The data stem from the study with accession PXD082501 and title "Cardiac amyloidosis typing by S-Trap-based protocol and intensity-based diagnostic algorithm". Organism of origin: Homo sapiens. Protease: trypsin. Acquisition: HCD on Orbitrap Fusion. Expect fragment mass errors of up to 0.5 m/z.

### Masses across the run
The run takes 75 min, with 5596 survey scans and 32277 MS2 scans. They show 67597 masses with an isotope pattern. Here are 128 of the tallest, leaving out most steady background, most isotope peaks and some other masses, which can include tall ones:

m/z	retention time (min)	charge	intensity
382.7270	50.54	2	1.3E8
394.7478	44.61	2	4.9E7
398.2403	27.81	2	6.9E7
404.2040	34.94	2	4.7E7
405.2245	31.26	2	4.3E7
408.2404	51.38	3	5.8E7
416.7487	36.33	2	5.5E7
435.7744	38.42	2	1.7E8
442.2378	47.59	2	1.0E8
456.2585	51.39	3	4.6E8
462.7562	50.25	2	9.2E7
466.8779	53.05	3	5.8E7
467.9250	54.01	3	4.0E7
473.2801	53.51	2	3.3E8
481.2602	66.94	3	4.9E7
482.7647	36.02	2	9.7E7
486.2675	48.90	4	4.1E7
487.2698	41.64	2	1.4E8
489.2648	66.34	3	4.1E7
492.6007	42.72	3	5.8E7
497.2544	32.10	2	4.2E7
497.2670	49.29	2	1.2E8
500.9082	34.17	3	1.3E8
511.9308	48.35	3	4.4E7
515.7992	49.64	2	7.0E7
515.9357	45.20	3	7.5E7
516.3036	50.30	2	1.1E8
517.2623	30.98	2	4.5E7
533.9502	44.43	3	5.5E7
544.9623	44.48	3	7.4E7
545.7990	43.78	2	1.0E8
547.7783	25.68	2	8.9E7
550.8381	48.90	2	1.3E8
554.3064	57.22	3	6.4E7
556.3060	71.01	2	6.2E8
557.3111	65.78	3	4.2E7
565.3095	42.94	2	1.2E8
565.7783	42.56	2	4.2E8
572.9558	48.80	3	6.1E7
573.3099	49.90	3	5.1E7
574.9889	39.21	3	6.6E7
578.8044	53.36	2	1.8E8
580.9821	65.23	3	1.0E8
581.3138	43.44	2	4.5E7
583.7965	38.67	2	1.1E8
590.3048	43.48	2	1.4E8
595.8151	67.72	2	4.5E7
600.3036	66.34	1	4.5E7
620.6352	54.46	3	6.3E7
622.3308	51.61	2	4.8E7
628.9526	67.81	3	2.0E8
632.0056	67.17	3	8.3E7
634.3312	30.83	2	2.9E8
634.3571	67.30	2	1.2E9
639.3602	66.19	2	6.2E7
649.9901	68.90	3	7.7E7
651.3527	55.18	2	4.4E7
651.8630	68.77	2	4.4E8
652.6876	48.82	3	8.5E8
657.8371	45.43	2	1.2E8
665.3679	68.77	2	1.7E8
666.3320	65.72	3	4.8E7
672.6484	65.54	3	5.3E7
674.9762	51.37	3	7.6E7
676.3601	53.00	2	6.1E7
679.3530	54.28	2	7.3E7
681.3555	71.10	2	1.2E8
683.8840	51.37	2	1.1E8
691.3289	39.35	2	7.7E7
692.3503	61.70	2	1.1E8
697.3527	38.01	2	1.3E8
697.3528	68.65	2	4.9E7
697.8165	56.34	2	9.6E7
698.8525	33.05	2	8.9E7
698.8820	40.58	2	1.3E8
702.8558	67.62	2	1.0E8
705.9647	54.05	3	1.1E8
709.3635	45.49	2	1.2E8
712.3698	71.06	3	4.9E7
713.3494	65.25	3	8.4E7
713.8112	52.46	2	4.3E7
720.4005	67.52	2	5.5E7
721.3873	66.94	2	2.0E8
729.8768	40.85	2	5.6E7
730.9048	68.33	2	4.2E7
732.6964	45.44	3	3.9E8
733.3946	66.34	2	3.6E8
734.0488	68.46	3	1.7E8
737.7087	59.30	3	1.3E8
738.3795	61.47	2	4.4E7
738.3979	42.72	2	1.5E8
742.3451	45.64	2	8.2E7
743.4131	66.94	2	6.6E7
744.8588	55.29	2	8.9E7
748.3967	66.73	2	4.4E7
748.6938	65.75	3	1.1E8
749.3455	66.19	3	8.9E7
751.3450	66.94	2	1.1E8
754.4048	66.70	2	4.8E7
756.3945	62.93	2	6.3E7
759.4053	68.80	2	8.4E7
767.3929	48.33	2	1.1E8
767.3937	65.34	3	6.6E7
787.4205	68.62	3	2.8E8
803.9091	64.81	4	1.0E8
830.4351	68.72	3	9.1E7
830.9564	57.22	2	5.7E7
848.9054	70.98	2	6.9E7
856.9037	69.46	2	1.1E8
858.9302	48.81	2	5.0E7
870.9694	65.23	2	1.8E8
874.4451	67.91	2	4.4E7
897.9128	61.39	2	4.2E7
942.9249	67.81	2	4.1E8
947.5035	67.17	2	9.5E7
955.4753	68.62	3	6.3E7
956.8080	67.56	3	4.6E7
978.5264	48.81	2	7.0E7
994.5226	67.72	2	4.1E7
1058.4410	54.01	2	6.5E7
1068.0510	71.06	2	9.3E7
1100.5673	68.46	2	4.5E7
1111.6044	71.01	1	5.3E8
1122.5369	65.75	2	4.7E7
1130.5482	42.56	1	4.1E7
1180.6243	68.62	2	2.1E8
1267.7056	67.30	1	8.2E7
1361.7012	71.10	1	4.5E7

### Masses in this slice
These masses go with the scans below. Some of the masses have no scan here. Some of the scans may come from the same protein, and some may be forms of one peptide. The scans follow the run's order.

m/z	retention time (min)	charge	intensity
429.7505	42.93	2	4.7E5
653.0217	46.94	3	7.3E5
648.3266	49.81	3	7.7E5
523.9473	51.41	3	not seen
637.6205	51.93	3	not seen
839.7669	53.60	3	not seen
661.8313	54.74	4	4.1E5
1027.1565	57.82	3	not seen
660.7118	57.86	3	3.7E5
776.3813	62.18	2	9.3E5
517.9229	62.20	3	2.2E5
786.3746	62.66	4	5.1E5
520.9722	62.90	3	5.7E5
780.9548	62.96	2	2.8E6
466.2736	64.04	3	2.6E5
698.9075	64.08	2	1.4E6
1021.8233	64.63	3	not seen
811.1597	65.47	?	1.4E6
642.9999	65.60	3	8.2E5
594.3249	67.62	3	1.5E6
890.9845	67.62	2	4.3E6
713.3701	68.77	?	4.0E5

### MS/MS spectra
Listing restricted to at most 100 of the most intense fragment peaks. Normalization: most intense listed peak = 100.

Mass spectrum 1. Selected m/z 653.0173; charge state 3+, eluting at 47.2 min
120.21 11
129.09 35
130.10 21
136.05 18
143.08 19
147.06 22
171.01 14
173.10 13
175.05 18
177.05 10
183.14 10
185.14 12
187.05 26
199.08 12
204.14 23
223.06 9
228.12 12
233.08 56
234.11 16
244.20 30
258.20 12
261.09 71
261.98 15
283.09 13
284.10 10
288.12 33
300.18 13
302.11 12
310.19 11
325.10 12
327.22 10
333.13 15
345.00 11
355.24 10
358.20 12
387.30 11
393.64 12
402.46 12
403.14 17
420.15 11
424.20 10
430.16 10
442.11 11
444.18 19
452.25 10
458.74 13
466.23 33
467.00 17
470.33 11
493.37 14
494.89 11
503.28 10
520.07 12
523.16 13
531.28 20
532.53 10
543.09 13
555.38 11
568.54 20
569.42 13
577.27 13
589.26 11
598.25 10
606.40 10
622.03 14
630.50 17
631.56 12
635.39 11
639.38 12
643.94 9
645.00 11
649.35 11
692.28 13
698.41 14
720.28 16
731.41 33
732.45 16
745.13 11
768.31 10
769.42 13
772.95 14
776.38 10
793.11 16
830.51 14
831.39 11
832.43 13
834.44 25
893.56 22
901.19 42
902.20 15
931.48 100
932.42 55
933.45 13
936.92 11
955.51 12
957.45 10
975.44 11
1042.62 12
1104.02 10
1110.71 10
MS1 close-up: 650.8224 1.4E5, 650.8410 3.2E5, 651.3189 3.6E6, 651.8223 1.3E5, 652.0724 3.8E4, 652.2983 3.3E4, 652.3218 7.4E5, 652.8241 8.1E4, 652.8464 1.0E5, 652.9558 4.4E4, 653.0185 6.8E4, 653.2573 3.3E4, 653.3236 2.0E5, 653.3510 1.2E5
Leading candidate: GVSEPRETVTAVTVQDLR
Confidence in the match: 99%
From: Titin (TTN, Q8WZ42)
Peak annotations: 175.05 y1; 288.12 y2; 403.14 y3; 531.28 y4; 630.50 y5; 731.41 y6; 830.51 y7; 793.11 y14++; 901.19 y16++; 244.20 b3; 470.33 b5; 955.51 b9; 129.09 a2; 732.45 y6 13C

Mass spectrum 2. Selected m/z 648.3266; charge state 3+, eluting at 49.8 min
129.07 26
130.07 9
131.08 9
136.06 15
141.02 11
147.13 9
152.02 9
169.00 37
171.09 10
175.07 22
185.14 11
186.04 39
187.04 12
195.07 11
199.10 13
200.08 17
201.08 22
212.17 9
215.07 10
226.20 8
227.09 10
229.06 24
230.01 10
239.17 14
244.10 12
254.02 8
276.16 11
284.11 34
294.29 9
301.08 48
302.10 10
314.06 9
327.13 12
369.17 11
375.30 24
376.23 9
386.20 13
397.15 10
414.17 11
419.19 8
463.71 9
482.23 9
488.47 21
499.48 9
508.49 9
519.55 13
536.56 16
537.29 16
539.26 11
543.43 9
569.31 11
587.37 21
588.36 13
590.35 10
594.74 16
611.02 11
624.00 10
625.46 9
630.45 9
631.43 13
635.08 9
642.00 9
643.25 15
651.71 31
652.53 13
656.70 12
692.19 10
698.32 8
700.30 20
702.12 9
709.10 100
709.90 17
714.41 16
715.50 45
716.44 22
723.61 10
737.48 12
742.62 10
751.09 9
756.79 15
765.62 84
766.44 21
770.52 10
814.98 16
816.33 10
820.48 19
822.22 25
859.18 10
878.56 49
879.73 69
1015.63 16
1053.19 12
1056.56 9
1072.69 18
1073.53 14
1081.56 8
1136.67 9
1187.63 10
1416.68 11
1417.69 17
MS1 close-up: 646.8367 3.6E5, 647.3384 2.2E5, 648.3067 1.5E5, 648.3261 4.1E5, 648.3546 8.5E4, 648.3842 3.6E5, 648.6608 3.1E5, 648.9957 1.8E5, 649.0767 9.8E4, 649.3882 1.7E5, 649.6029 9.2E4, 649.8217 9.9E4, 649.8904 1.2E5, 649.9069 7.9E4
Leading candidate: GQDLIDNN(deam)GHYQVIVTR
Confidence in the match: 95%
From: Titin (TTN, Q8WZ42)
Peak annotations: 175.07 y1; 276.16 y2; 375.30 y3; 488.47 y4; 587.37 y5; 715.50 y6; 878.56 y7; 1015.63 y8; 508.49 y8++; 1072.69 y9; 1187.63 y10; 594.74 y10++; 651.71 y11++; 1416.68 y12; 709.10 y12++; 765.62 y13++; 822.22 y14++; 879.73 y15++; 186.04 b2; 301.08 b3; 414.17 b4; 284.11 b3-NH3; 136.06 imm(Y); 376.23 y3 13C; 716.44 y6 13C; 1073.53 y9 13C

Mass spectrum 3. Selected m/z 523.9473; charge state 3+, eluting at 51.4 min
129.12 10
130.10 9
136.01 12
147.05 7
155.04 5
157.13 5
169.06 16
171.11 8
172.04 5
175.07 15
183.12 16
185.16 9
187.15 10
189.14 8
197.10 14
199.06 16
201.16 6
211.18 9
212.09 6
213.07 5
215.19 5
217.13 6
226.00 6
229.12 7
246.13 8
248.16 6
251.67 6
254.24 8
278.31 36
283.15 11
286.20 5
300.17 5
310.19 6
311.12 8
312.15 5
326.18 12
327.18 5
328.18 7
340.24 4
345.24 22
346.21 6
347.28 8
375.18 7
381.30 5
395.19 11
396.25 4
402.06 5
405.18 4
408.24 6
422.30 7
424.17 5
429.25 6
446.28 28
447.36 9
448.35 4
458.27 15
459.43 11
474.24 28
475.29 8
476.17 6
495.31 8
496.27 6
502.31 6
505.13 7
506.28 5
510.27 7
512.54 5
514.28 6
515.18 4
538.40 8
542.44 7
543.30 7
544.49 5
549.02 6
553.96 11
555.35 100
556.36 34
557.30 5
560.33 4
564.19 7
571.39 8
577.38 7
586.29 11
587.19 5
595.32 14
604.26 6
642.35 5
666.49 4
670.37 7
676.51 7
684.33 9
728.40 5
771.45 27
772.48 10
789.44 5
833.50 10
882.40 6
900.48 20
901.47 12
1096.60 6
Leading candidate: YGPGVPVESEPIVAR
Confidence in the match: 99%
From: Titin (TTN, Q8WZ42)
Peak annotations: 175.07 y1; 246.13 y2; 345.24 y3; 458.27 y4; 555.35 y5; 278.31 y5++; 684.33 y6; 771.45 y7; 900.48 y8; 1096.60 y10; 375.18 b4; 474.24 b5; 571.39 b6; 670.37 b7; 157.13 y1-H2O; 328.18 y3-NH3; 538.40 y5-NH3; 300.17 b3-H2O; 446.28 a5; 136.01 imm(Y); 475.29 b5 13C; 556.36 y5 13C; 772.48 y7 13C; 901.47 y8 13C

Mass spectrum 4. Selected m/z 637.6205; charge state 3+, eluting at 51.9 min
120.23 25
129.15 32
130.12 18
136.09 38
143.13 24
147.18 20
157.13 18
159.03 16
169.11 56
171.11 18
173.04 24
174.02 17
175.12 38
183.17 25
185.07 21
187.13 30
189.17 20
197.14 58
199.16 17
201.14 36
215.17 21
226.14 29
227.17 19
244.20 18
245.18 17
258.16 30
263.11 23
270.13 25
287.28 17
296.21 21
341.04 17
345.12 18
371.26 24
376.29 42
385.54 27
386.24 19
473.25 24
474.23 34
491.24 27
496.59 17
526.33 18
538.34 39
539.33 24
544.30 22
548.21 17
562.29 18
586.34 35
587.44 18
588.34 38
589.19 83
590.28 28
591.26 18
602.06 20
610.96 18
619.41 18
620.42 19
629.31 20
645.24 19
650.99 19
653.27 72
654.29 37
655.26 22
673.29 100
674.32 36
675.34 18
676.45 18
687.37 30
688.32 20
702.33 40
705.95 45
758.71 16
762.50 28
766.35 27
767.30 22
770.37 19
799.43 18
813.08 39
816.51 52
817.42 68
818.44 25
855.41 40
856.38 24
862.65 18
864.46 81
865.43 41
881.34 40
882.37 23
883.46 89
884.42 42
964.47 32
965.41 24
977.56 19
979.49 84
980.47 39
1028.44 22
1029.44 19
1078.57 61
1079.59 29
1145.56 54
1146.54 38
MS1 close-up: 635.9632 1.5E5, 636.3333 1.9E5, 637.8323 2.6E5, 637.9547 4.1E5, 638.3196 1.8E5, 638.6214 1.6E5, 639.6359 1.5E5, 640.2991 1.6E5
Leading candidate: EREEEPLFDIDSEM(ox)R
Confidence in the match: 99%
From: Titin (TTN, Q8WZ42)
Peak annotations: 175.12 y1; 226.14 y3++; 538.34 y4; 653.27 y5; 766.35 y6; 881.34 y7; 1028.44 y8; 544.30 b4; 673.29 b5; 770.37 b6; 883.46 b7; 1145.56 b9; 687.37 b11++; 157.13 y1-H2O; 258.16 a2; 120.23 imm(F); 654.29 y5 13C; 674.32 b5 13C; 882.37 y7 13C; 884.42 b7 13C; 1146.54 b9 13C

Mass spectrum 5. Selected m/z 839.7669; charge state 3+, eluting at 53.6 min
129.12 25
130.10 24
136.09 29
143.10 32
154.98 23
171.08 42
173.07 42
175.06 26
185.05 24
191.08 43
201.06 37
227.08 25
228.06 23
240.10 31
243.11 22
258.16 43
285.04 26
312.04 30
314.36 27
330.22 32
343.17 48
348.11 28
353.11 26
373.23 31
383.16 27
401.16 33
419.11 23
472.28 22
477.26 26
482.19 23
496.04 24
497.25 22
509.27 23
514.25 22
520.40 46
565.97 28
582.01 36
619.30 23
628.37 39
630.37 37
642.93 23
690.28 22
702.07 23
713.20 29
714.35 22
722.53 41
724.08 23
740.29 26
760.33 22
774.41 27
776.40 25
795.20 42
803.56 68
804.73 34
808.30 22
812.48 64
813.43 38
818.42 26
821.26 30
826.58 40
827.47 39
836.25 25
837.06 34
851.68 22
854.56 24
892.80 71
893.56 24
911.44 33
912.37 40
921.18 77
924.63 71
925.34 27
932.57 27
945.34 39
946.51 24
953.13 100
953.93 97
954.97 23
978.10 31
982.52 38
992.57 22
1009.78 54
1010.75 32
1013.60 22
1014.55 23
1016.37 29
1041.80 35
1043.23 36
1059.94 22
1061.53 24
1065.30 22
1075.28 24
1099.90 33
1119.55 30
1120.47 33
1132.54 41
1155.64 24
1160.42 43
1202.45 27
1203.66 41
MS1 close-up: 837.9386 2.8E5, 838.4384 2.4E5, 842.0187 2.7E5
Leading candidate: VASIEIGPVSGQIM(ox)HAVGEEGGHVK
Confidence in the match: 99%
From: Titin (TTN, Q8WZ42)
Peak annotations: 383.16 y3; 812.48 y8; 911.44 y9; 982.52 y10; 1119.55 y11; 690.28 y13++; 826.58 y16++; 924.63 y18++; 953.13 y19++; 1009.78 y20++; 171.08 b2; 258.16 b3; 129.12 y1-H2O; 482.19 b5-H2O; 992.57 b11-H2O; 143.10 a2; 813.43 y8 13C

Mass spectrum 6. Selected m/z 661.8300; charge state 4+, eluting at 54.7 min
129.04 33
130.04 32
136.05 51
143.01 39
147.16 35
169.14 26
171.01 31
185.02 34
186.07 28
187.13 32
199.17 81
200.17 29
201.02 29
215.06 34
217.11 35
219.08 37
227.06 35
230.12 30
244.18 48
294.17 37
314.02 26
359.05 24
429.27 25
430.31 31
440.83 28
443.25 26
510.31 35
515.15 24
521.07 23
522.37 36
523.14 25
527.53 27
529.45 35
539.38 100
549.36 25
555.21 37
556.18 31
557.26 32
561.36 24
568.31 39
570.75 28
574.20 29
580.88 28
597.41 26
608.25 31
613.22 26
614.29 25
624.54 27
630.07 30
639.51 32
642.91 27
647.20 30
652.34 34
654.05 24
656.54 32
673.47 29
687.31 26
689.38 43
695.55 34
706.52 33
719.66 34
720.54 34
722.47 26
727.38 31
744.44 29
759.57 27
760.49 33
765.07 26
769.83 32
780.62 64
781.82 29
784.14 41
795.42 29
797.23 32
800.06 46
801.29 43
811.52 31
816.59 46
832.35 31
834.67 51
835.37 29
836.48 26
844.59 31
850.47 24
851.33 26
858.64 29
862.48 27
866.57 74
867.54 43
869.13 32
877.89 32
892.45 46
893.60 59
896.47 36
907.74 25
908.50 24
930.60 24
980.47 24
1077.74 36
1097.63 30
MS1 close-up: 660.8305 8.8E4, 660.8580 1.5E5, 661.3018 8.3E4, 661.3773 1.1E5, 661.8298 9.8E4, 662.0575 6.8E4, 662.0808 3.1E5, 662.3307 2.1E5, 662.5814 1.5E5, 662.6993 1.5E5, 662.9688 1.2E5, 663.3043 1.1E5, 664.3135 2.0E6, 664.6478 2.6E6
Leading candidate: LLQNSENITIEN(deam)TEHYTHLVM(ox)K
Confidence in the match: 45%
Runners-up: LLQNSEN(deam)ITIENTEHYTHLVM(ox)K 15%; LLQN(deam)SENITIENTEHYTHLVM(ox)K 10%
The peaks do not settle the modification site.
From: Titin (TTN, Q8WZ42), if the peptide is right
Peak annotations under the best match: 147.16 y1; 294.17 y2; 744.44 y6; 695.55 y11++; 816.59 y13++; 980.47 y16++; 844.59 y21+++; 227.06 b2; 199.17 a2; 136.05 imm(Y)

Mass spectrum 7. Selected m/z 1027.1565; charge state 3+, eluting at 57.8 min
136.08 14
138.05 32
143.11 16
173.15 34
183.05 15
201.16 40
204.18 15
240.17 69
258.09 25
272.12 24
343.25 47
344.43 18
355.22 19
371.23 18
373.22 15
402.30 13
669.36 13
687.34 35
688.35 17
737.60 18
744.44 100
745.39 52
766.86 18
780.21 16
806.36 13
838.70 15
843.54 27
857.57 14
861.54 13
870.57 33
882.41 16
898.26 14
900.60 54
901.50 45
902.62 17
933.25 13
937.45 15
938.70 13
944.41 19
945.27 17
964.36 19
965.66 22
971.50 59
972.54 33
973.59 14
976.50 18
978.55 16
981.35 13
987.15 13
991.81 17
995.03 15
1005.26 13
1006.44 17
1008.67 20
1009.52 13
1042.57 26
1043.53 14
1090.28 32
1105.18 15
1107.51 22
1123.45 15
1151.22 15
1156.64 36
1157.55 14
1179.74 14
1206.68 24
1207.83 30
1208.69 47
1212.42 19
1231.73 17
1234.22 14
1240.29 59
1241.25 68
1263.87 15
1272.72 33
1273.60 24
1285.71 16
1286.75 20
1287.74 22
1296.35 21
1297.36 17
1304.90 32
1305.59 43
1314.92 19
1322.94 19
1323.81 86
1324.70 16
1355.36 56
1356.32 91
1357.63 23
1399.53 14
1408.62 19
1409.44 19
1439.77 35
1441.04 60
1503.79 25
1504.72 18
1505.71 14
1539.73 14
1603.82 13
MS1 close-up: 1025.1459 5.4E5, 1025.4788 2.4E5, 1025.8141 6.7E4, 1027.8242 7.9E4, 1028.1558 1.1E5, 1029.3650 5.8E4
Leading candidate: VTGLTEGNEYEFHVM(ox)AENAAGVGPASGISR
Confidence in the match: 99%
From: Titin (TTN, Q8WZ42)
Peak annotations: 687.34 y7; 744.44 y8; 843.54 y9; 900.60 y10; 971.50 y11; 1042.57 y12; 1156.64 y13; 1285.71 y14; 1503.79 y16; 870.57 y18++; 1008.67 y20++; 1090.28 y21++; 1240.29 y24++; 1304.90 y25++; 1355.36 y26++; 201.16 b2; 258.09 b3; 371.23 b4; 669.36 y7-H2O; 183.05 b2-H2O; 240.17 b3-H2O; 173.15 a2; 136.08 imm(Y); 688.35 y7 13C; 745.39 y8 13C; 972.54 y11 13C; 1043.53 y12 13C; 1157.55 y13 13C; 1504.72 y16 13C

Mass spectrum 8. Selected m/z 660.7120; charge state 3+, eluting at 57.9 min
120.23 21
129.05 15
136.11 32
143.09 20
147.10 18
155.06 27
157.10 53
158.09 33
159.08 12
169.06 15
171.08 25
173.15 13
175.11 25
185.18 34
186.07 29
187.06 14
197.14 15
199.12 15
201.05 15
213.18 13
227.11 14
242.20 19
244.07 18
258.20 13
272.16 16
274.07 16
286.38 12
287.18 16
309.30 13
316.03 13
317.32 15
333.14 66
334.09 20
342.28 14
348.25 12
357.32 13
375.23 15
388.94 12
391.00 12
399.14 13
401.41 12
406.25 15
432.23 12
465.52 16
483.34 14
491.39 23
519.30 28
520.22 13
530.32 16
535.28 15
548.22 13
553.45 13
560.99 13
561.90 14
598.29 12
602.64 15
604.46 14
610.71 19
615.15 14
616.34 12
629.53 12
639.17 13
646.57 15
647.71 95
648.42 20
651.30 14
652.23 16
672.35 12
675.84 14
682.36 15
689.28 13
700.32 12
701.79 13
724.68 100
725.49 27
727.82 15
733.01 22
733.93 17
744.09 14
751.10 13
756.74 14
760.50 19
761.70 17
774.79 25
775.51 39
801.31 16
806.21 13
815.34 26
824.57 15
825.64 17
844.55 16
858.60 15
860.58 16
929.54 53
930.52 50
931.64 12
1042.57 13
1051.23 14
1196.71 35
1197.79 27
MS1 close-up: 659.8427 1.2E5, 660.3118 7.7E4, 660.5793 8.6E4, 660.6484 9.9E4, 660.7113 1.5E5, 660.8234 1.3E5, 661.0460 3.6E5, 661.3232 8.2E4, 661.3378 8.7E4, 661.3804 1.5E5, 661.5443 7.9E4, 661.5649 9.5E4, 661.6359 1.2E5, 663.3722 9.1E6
Leading candidate: NAFVTPGPPGIPEVTK(me)ITK
Confidence in the match: 35%
Runners-up: NAFVTPGPPGIPEVTKITK(me) 10%; NAFVTPGPPGIPE(me)VTKITK 5%
The peaks do not settle the modification site.
From: Titin (TTN, Q8WZ42), if the peptide is right
Peak annotations under the best match: 147.10 y1; 604.46 y5; 929.54 y8; 1042.57 y9; 1196.71 y11; 647.71 y12++; 675.84 y13++; 724.68 y14++; 824.57 y16++; 333.14 b3; 129.05 y1-H2O; 169.06 b2-NH3; 120.23 imm(F); 1197.79 y11 13C

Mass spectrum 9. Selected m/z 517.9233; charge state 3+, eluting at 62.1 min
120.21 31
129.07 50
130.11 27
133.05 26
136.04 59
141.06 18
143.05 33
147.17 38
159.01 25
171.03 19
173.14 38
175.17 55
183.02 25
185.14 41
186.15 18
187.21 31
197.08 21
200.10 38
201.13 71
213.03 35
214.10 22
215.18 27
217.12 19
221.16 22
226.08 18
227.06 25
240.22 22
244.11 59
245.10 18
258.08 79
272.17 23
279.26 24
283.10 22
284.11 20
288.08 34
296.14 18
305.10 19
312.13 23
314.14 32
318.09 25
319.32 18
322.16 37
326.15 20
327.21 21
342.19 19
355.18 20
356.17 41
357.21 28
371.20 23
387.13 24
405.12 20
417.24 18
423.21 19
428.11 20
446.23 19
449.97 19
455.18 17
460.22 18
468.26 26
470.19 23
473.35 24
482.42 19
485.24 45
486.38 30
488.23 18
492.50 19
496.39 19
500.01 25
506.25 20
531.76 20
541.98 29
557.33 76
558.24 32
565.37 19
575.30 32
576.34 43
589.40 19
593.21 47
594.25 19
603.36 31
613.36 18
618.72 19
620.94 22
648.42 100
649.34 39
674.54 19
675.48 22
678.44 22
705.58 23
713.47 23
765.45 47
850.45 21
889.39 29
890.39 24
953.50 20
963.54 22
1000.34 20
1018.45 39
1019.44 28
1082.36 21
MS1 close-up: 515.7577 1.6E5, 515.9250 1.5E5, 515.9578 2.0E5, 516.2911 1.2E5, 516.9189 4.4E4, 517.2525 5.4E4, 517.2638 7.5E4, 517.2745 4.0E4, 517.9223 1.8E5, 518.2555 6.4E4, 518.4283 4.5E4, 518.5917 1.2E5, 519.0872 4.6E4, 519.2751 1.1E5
Leading candidate: ISGLVEGTM(ox)YYFR
Confidence in the match: 99%
From: Titin (TTN, Q8WZ42)
Peak annotations: 175.17 y1; 322.16 y2; 485.24 y3; 953.50 y7; 1082.36 y8; 541.98 y8++; 201.13 b2; 258.08 b3; 371.20 b4; 173.14 a2; 468.26 y3-NH3 or y7-H2O++; 120.21 imm(F); 136.04 imm(Y)

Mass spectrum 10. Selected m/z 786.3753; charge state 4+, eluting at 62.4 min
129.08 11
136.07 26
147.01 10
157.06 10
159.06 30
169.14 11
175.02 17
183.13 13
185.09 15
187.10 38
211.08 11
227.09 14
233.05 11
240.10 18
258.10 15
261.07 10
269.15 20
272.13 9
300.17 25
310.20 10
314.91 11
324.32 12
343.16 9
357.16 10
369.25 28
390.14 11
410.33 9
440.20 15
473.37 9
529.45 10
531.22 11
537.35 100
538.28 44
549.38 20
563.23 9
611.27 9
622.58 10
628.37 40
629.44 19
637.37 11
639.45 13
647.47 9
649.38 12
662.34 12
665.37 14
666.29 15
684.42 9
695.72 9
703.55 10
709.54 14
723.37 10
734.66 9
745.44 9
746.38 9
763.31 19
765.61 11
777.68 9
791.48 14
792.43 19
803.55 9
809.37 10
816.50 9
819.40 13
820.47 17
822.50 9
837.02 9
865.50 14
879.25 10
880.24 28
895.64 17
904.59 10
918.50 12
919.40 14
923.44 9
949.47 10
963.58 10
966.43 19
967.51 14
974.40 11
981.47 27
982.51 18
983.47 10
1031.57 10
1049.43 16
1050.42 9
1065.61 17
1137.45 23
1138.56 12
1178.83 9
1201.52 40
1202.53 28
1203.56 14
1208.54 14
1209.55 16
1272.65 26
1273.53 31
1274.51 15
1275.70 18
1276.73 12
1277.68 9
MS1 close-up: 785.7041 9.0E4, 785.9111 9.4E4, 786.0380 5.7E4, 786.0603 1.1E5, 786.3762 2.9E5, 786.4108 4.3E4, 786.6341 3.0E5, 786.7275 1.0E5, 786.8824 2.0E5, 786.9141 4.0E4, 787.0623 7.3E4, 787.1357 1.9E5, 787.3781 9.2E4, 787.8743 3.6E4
Leading candidate: VSAVNEYGVGEPYEM(ox)PEPIVATEQPAPPR
Confidence in the match: 45%
Runners-up: VSAVNEYGVGEP(ox)YEMPEPIVATEQPAPPR 25%; VSAVNEYGVGEPYEMP(ox)EPIVATEQPAPPR 15%
The peaks do not settle the modification site.
From: Titin (TTN, Q8WZ42)
Peak annotations under the best match: 175.02 y1; 272.13 y2; 369.25 y3; 440.20 y4; 537.35 y5; 665.37 y6; 966.43 y9; 1065.61 y10; 1275.70 y12; 187.10 b2; 258.10 b3; 357.16 b4; 763.31 b7; 919.40 b9; 157.06 y1-H2O; 949.47 y9-NH3; 240.10 b3-H2O; 159.06 a2; 136.07 imm(Y); 538.28 y5 13C; 967.51 y9 13C; 1276.73 y12 13C

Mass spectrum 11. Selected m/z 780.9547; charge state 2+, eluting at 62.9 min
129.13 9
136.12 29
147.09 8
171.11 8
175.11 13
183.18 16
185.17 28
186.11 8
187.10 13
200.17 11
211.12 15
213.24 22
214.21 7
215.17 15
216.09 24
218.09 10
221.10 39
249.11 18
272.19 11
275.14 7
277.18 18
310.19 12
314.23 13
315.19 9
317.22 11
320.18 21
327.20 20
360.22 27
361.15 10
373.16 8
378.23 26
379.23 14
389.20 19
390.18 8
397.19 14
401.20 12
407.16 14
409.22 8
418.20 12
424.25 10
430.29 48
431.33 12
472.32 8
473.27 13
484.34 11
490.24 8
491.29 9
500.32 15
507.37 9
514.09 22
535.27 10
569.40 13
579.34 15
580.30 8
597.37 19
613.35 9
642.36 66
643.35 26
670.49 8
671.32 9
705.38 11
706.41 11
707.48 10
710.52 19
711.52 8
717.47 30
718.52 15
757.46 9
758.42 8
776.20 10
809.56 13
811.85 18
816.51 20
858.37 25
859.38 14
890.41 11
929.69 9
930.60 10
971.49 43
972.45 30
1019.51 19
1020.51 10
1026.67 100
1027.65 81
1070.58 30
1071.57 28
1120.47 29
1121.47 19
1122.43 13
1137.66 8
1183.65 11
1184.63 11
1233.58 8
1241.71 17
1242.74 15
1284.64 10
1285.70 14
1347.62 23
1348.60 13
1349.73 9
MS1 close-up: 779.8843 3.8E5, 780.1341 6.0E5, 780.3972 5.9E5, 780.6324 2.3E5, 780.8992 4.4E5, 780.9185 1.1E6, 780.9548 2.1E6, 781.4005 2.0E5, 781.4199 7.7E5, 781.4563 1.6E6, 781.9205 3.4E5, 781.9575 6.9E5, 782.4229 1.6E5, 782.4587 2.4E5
Leading candidate: YGVSQPLVSSIIVAK
Confidence in the match: 99%
From: Titin (TTN, Q8WZ42)
Peak annotations: 147.09 y1; 218.09 y2; 317.22 y3; 430.29 y4; 717.47 y7; 816.51 y8; 929.69 y9; 1026.67 y10; 1241.71 y12; 221.10 b2; 320.18 b3; 407.16 b4; 535.27 b5; 129.13 y1-H2O; 200.17 y2-H2O; 1137.66 y11-NH3; 389.20 b4-H2O; 431.33 y4 13C; 718.52 y7 13C; 1027.65 y10 13C; 1242.74 y12 13C

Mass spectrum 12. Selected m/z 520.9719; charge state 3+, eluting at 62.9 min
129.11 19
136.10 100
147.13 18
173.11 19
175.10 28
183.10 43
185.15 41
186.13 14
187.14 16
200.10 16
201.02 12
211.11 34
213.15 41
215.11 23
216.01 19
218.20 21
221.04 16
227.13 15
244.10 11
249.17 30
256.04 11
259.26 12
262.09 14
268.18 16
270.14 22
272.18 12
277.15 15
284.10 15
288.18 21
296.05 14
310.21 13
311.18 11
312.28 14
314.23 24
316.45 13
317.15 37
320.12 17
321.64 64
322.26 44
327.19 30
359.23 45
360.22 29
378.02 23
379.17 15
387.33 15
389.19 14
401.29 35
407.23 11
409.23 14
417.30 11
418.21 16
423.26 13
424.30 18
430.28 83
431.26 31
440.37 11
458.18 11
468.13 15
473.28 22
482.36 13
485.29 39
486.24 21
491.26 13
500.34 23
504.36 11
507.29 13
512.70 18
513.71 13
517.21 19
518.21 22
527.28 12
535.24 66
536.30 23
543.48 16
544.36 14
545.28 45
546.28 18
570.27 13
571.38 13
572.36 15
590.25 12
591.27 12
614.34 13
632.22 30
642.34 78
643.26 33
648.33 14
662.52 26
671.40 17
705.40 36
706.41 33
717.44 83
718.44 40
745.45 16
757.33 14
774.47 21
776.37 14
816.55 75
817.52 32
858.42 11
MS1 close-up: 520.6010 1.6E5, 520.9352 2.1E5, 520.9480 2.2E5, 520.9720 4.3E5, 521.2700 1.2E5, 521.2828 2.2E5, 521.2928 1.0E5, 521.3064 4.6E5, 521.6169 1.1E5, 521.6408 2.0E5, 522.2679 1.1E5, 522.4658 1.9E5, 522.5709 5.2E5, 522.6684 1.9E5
Same neutral mass as scan 11, in a different charge state and at about the same time. The peaks in common include that scan's b4, b5, y1, y2, y3, y4, y7 and y8.
Leading candidate: YGVSQPLVSSIIVAK
Confidence in the match: 99%
From: Titin (TTN, Q8WZ42)
Peak annotations: 147.13 y1; 218.20 y2; 317.15 y3; 430.28 y4; 717.44 y7; 359.23 y7++; 816.55 y8; 221.04 b2; 320.12 b3; 407.23 b4; 535.24 b5; 632.22 b6; 745.45 b7; 129.11 y1-H2O; 200.10 y2-H2O; 389.19 b4-H2O; 517.21 b5-H2O; 518.21 b5-NH3; 136.10 imm(Y); 431.26 y4 13C; 536.30 b5 13C; 718.44 y7 13C; 817.52 y8 13C

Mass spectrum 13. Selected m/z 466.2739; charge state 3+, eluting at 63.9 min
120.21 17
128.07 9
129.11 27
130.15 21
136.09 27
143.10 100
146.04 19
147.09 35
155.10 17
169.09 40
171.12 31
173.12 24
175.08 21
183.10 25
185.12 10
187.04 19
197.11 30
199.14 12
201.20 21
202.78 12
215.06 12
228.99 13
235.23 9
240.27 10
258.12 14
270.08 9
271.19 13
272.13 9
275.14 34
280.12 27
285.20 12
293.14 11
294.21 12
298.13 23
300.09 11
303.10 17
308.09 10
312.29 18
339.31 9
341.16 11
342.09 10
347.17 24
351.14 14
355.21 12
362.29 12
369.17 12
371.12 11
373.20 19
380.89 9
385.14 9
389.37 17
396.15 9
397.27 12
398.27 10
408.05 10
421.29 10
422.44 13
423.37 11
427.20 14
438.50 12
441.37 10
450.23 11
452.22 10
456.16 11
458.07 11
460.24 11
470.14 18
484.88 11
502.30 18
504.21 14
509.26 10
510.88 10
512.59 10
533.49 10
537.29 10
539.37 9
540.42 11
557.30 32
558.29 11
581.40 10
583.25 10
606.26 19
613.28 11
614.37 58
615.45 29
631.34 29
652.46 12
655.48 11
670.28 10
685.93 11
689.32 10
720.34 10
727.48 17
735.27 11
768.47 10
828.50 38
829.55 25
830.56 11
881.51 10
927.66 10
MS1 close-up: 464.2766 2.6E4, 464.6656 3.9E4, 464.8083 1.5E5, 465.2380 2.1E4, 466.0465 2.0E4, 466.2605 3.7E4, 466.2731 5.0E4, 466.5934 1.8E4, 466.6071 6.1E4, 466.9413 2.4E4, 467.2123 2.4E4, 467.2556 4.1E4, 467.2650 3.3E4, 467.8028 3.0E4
Leading candidate: GLSDPVTIGPITVK
Confidence in the match: 99%
From: Titin (TTN, Q8WZ42)
Peak annotations: 147.09 y1; 347.17 y3; 557.30 y5; 614.37 y6; 727.48 y7; 828.50 y8; 927.66 y9; 171.12 b2; 258.12 b3; 373.20 b4; 470.14 b5; 670.28 b7; 129.11 y1-H2O; 539.37 y5-H2O; 452.22 b5-H2O; 143.10 a2; 558.29 y5 13C; 615.45 y6 13C; 829.55 y8 13C

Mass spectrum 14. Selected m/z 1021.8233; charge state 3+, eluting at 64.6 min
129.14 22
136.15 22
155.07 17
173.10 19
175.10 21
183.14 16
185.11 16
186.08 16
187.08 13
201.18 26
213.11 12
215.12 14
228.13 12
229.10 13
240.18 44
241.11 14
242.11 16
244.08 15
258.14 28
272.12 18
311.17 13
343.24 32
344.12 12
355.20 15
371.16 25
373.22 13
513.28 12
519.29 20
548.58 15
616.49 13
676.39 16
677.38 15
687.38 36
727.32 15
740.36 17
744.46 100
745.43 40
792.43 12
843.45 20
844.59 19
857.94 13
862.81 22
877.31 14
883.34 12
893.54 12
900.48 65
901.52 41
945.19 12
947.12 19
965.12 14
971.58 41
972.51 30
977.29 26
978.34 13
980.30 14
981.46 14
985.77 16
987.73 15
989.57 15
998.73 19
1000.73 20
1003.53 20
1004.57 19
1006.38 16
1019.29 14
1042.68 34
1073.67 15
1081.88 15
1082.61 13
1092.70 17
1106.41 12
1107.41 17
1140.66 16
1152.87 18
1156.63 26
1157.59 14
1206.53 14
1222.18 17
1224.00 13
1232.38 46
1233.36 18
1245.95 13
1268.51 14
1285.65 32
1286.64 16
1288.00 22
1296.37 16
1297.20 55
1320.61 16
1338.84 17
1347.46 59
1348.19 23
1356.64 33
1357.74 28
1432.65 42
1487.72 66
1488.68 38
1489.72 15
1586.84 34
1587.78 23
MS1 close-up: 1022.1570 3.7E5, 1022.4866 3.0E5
Relative to scan 7, the neutral mass is about 16.00 Da lighter. Shared peaks include scan 7's y7, y8, y9, y10, y11, y12, y13 and y14. Shifted by that mass, divided by the ion's charge: that scan's y16 to 1487.72, y20++ to 1000.73, y24++ to 1232.38, y26++ to 1347.46.
Leading candidate: VTGLTEGNEYEFHVMAENAAGVGPASGISR
Confidence in the match: 99%
From: Titin (TTN, Q8WZ42)
Peak annotations: 175.10 y1; 519.29 y5; 687.38 y7; 744.46 y8; 843.45 y9; 900.48 y10; 971.58 y11; 1042.68 y12; 1156.63 y13; 1285.65 y14; 1356.64 y15; 1487.72 y16; 1586.84 y17; 1000.73 y20++; 1232.38 y24++; 1347.46 y26++; 1432.65 y28++; 201.18 b2; 258.14 b3; 371.16 b4; 183.14 b2-H2O; 240.18 b3-H2O; 173.10 a2; 343.24 a4; 136.15 imm(Y); 745.43 y8 13C; 972.51 y11 13C; 1157.59 y13 13C; 1286.64 y14 13C; 1357.74 y15 13C; 1488.68 y16 13C; 1587.78 y17 13C

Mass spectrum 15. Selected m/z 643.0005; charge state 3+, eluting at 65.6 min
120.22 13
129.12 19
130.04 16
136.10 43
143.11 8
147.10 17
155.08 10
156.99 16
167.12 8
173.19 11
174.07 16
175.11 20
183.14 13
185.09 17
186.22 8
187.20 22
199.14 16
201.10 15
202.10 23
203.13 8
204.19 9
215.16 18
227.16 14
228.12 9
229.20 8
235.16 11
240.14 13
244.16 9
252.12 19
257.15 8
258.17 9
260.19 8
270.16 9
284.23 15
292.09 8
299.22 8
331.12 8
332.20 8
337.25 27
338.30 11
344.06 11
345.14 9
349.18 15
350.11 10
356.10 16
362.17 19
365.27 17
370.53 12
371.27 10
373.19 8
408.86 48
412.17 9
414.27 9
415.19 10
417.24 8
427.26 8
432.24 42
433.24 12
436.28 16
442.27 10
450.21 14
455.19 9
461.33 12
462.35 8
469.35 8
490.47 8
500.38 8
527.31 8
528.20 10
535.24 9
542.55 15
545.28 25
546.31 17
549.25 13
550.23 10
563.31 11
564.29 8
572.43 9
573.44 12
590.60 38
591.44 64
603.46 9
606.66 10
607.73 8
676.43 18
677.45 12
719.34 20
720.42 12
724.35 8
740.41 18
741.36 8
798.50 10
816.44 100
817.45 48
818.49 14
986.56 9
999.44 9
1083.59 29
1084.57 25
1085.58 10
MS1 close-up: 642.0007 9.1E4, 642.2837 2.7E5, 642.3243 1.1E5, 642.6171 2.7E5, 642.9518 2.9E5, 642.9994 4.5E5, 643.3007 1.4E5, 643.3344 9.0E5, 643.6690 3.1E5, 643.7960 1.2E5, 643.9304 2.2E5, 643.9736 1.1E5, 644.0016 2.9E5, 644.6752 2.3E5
Leading candidate: NSFTIPSPPGIPEEVGTGK
Confidence in the match: 99%
From: Titin (TTN, Q8WZ42)
Peak annotations: 147.10 y1; 204.19 y2; 362.17 y4; 461.33 y5; 719.34 y7; 816.44 y8; 408.86 y8++; 986.56 y10; 1083.59 y11; 542.55 y11++; 590.60 y12++; 202.10 b2; 349.18 b3; 450.21 b4; 563.31 b5; 129.12 y1-H2O; 185.09 b2-NH3; 331.12 b3-H2O; 432.24 b4-H2O; 545.28 b5-H2O; 174.07 a2; 120.22 imm(F); 433.24 b4-H2O 13C; 817.45 y8 13C; 1084.57 y11 13C

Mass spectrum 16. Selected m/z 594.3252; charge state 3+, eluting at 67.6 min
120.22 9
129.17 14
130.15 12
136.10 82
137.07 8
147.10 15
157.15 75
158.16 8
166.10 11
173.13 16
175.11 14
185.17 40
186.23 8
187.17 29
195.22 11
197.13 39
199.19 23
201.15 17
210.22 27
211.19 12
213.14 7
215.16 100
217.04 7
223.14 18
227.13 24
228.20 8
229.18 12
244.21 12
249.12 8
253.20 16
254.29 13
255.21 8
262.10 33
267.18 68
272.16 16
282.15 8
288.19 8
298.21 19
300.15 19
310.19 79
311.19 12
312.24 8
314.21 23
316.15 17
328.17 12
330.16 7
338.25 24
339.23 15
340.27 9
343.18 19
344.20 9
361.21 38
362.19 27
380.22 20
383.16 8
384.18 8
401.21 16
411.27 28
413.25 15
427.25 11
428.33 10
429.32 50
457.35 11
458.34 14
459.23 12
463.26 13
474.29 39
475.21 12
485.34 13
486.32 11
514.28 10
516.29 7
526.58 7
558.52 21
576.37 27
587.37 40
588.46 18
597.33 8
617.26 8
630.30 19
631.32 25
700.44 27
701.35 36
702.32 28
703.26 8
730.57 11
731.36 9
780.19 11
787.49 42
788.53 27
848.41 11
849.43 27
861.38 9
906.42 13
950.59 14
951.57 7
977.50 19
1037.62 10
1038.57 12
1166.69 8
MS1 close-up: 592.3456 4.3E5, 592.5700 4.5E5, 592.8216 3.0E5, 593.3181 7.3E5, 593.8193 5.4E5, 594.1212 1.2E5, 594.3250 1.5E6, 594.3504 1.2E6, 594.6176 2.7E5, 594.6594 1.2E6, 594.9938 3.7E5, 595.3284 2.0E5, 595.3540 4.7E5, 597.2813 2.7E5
Leading candidate: AIIDTTESYSLLIVDK
Confidence in the match: 99%
From: Titin (TTN, Q8WZ42)
Peak annotations: 147.10 y1; 262.10 y2; 361.21 y3; 474.29 y4; 587.37 y5; 700.44 y6; 787.49 y7; 950.59 y8; 1037.62 y9; 1166.69 y10; 185.17 b2; 298.21 b3; 413.25 b4; 514.28 b5; 343.18 y3-H2O; 597.33 b6-H2O; 157.15 a2; 136.10 imm(Y); 475.21 y4 13C; 588.46 y5 13C; 788.53 y7 13C; 951.57 y8 13C

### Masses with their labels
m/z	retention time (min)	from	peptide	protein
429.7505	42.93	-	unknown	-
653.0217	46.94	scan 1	GVSEPRETVTAVTVQDLR	TTN
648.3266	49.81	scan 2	GQDLIDNN(deam)GHYQVIVTR	TTN
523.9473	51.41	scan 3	YGPGVPVESEPIVAR	TTN
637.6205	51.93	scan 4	EREEEPLFDIDSEM(ox)R	TTN
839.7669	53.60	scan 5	VASIEIGPVSGQIM(ox)HAVGEEGGHVK	TTN
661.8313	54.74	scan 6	LLQNSENITIEN(deam)TEHYTHLVM(ox)K (only a guess)	TTN, if the peptide is right
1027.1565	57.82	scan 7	VTGLTEGNEYEFHVM(ox)AENAAGVGPASGISR	TTN
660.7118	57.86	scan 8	NAFVTPGPPGIPEVTK(me)ITK (only a guess)	TTN, if the peptide is right
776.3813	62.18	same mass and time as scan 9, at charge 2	ISGLVEGTM(ox)YYFR	TTN
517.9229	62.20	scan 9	ISGLVEGTM(ox)YYFR	TTN
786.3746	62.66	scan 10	VSAVNEYGVGEPYEM(ox)PEPIVATEQPAPPR (site uncertain)	TTN
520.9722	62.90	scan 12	YGVSQPLVSSIIVAK	TTN
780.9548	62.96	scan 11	YGVSQPLVSSIIVAK	TTN
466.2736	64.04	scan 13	GLSDPVTIGPITVK	TTN
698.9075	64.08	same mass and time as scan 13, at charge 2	GLSDPVTIGPITVK	TTN
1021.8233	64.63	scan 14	VTGLTEGNEYEFHVMAENAAGVGPASGISR	TTN
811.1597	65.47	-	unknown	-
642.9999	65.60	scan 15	NSFTIPSPPGIPEEVGTGK	TTN
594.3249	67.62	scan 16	AIIDTTESYSLLIVDK	TTN
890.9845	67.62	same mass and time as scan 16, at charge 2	AIIDTTESYSLLIVDK	TTN
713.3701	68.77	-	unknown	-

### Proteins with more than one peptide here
- Scans 1, 2, 3, 4, 5, 7, 9, 10, 11, 12, 13, 14, 15 and 16: 12 peptides of Titin (TTN, Q8WZ42). These scans cover residues 27106-27120, 28469-28482, 28664-28678, 29141-29170, 29449-29477, 30147-30180, 30418-30433, 30525-30537, 30643-30660, 31991-32007 and 32489-32513 of its 34350 residues. Scans 6 and 8 may belong here too.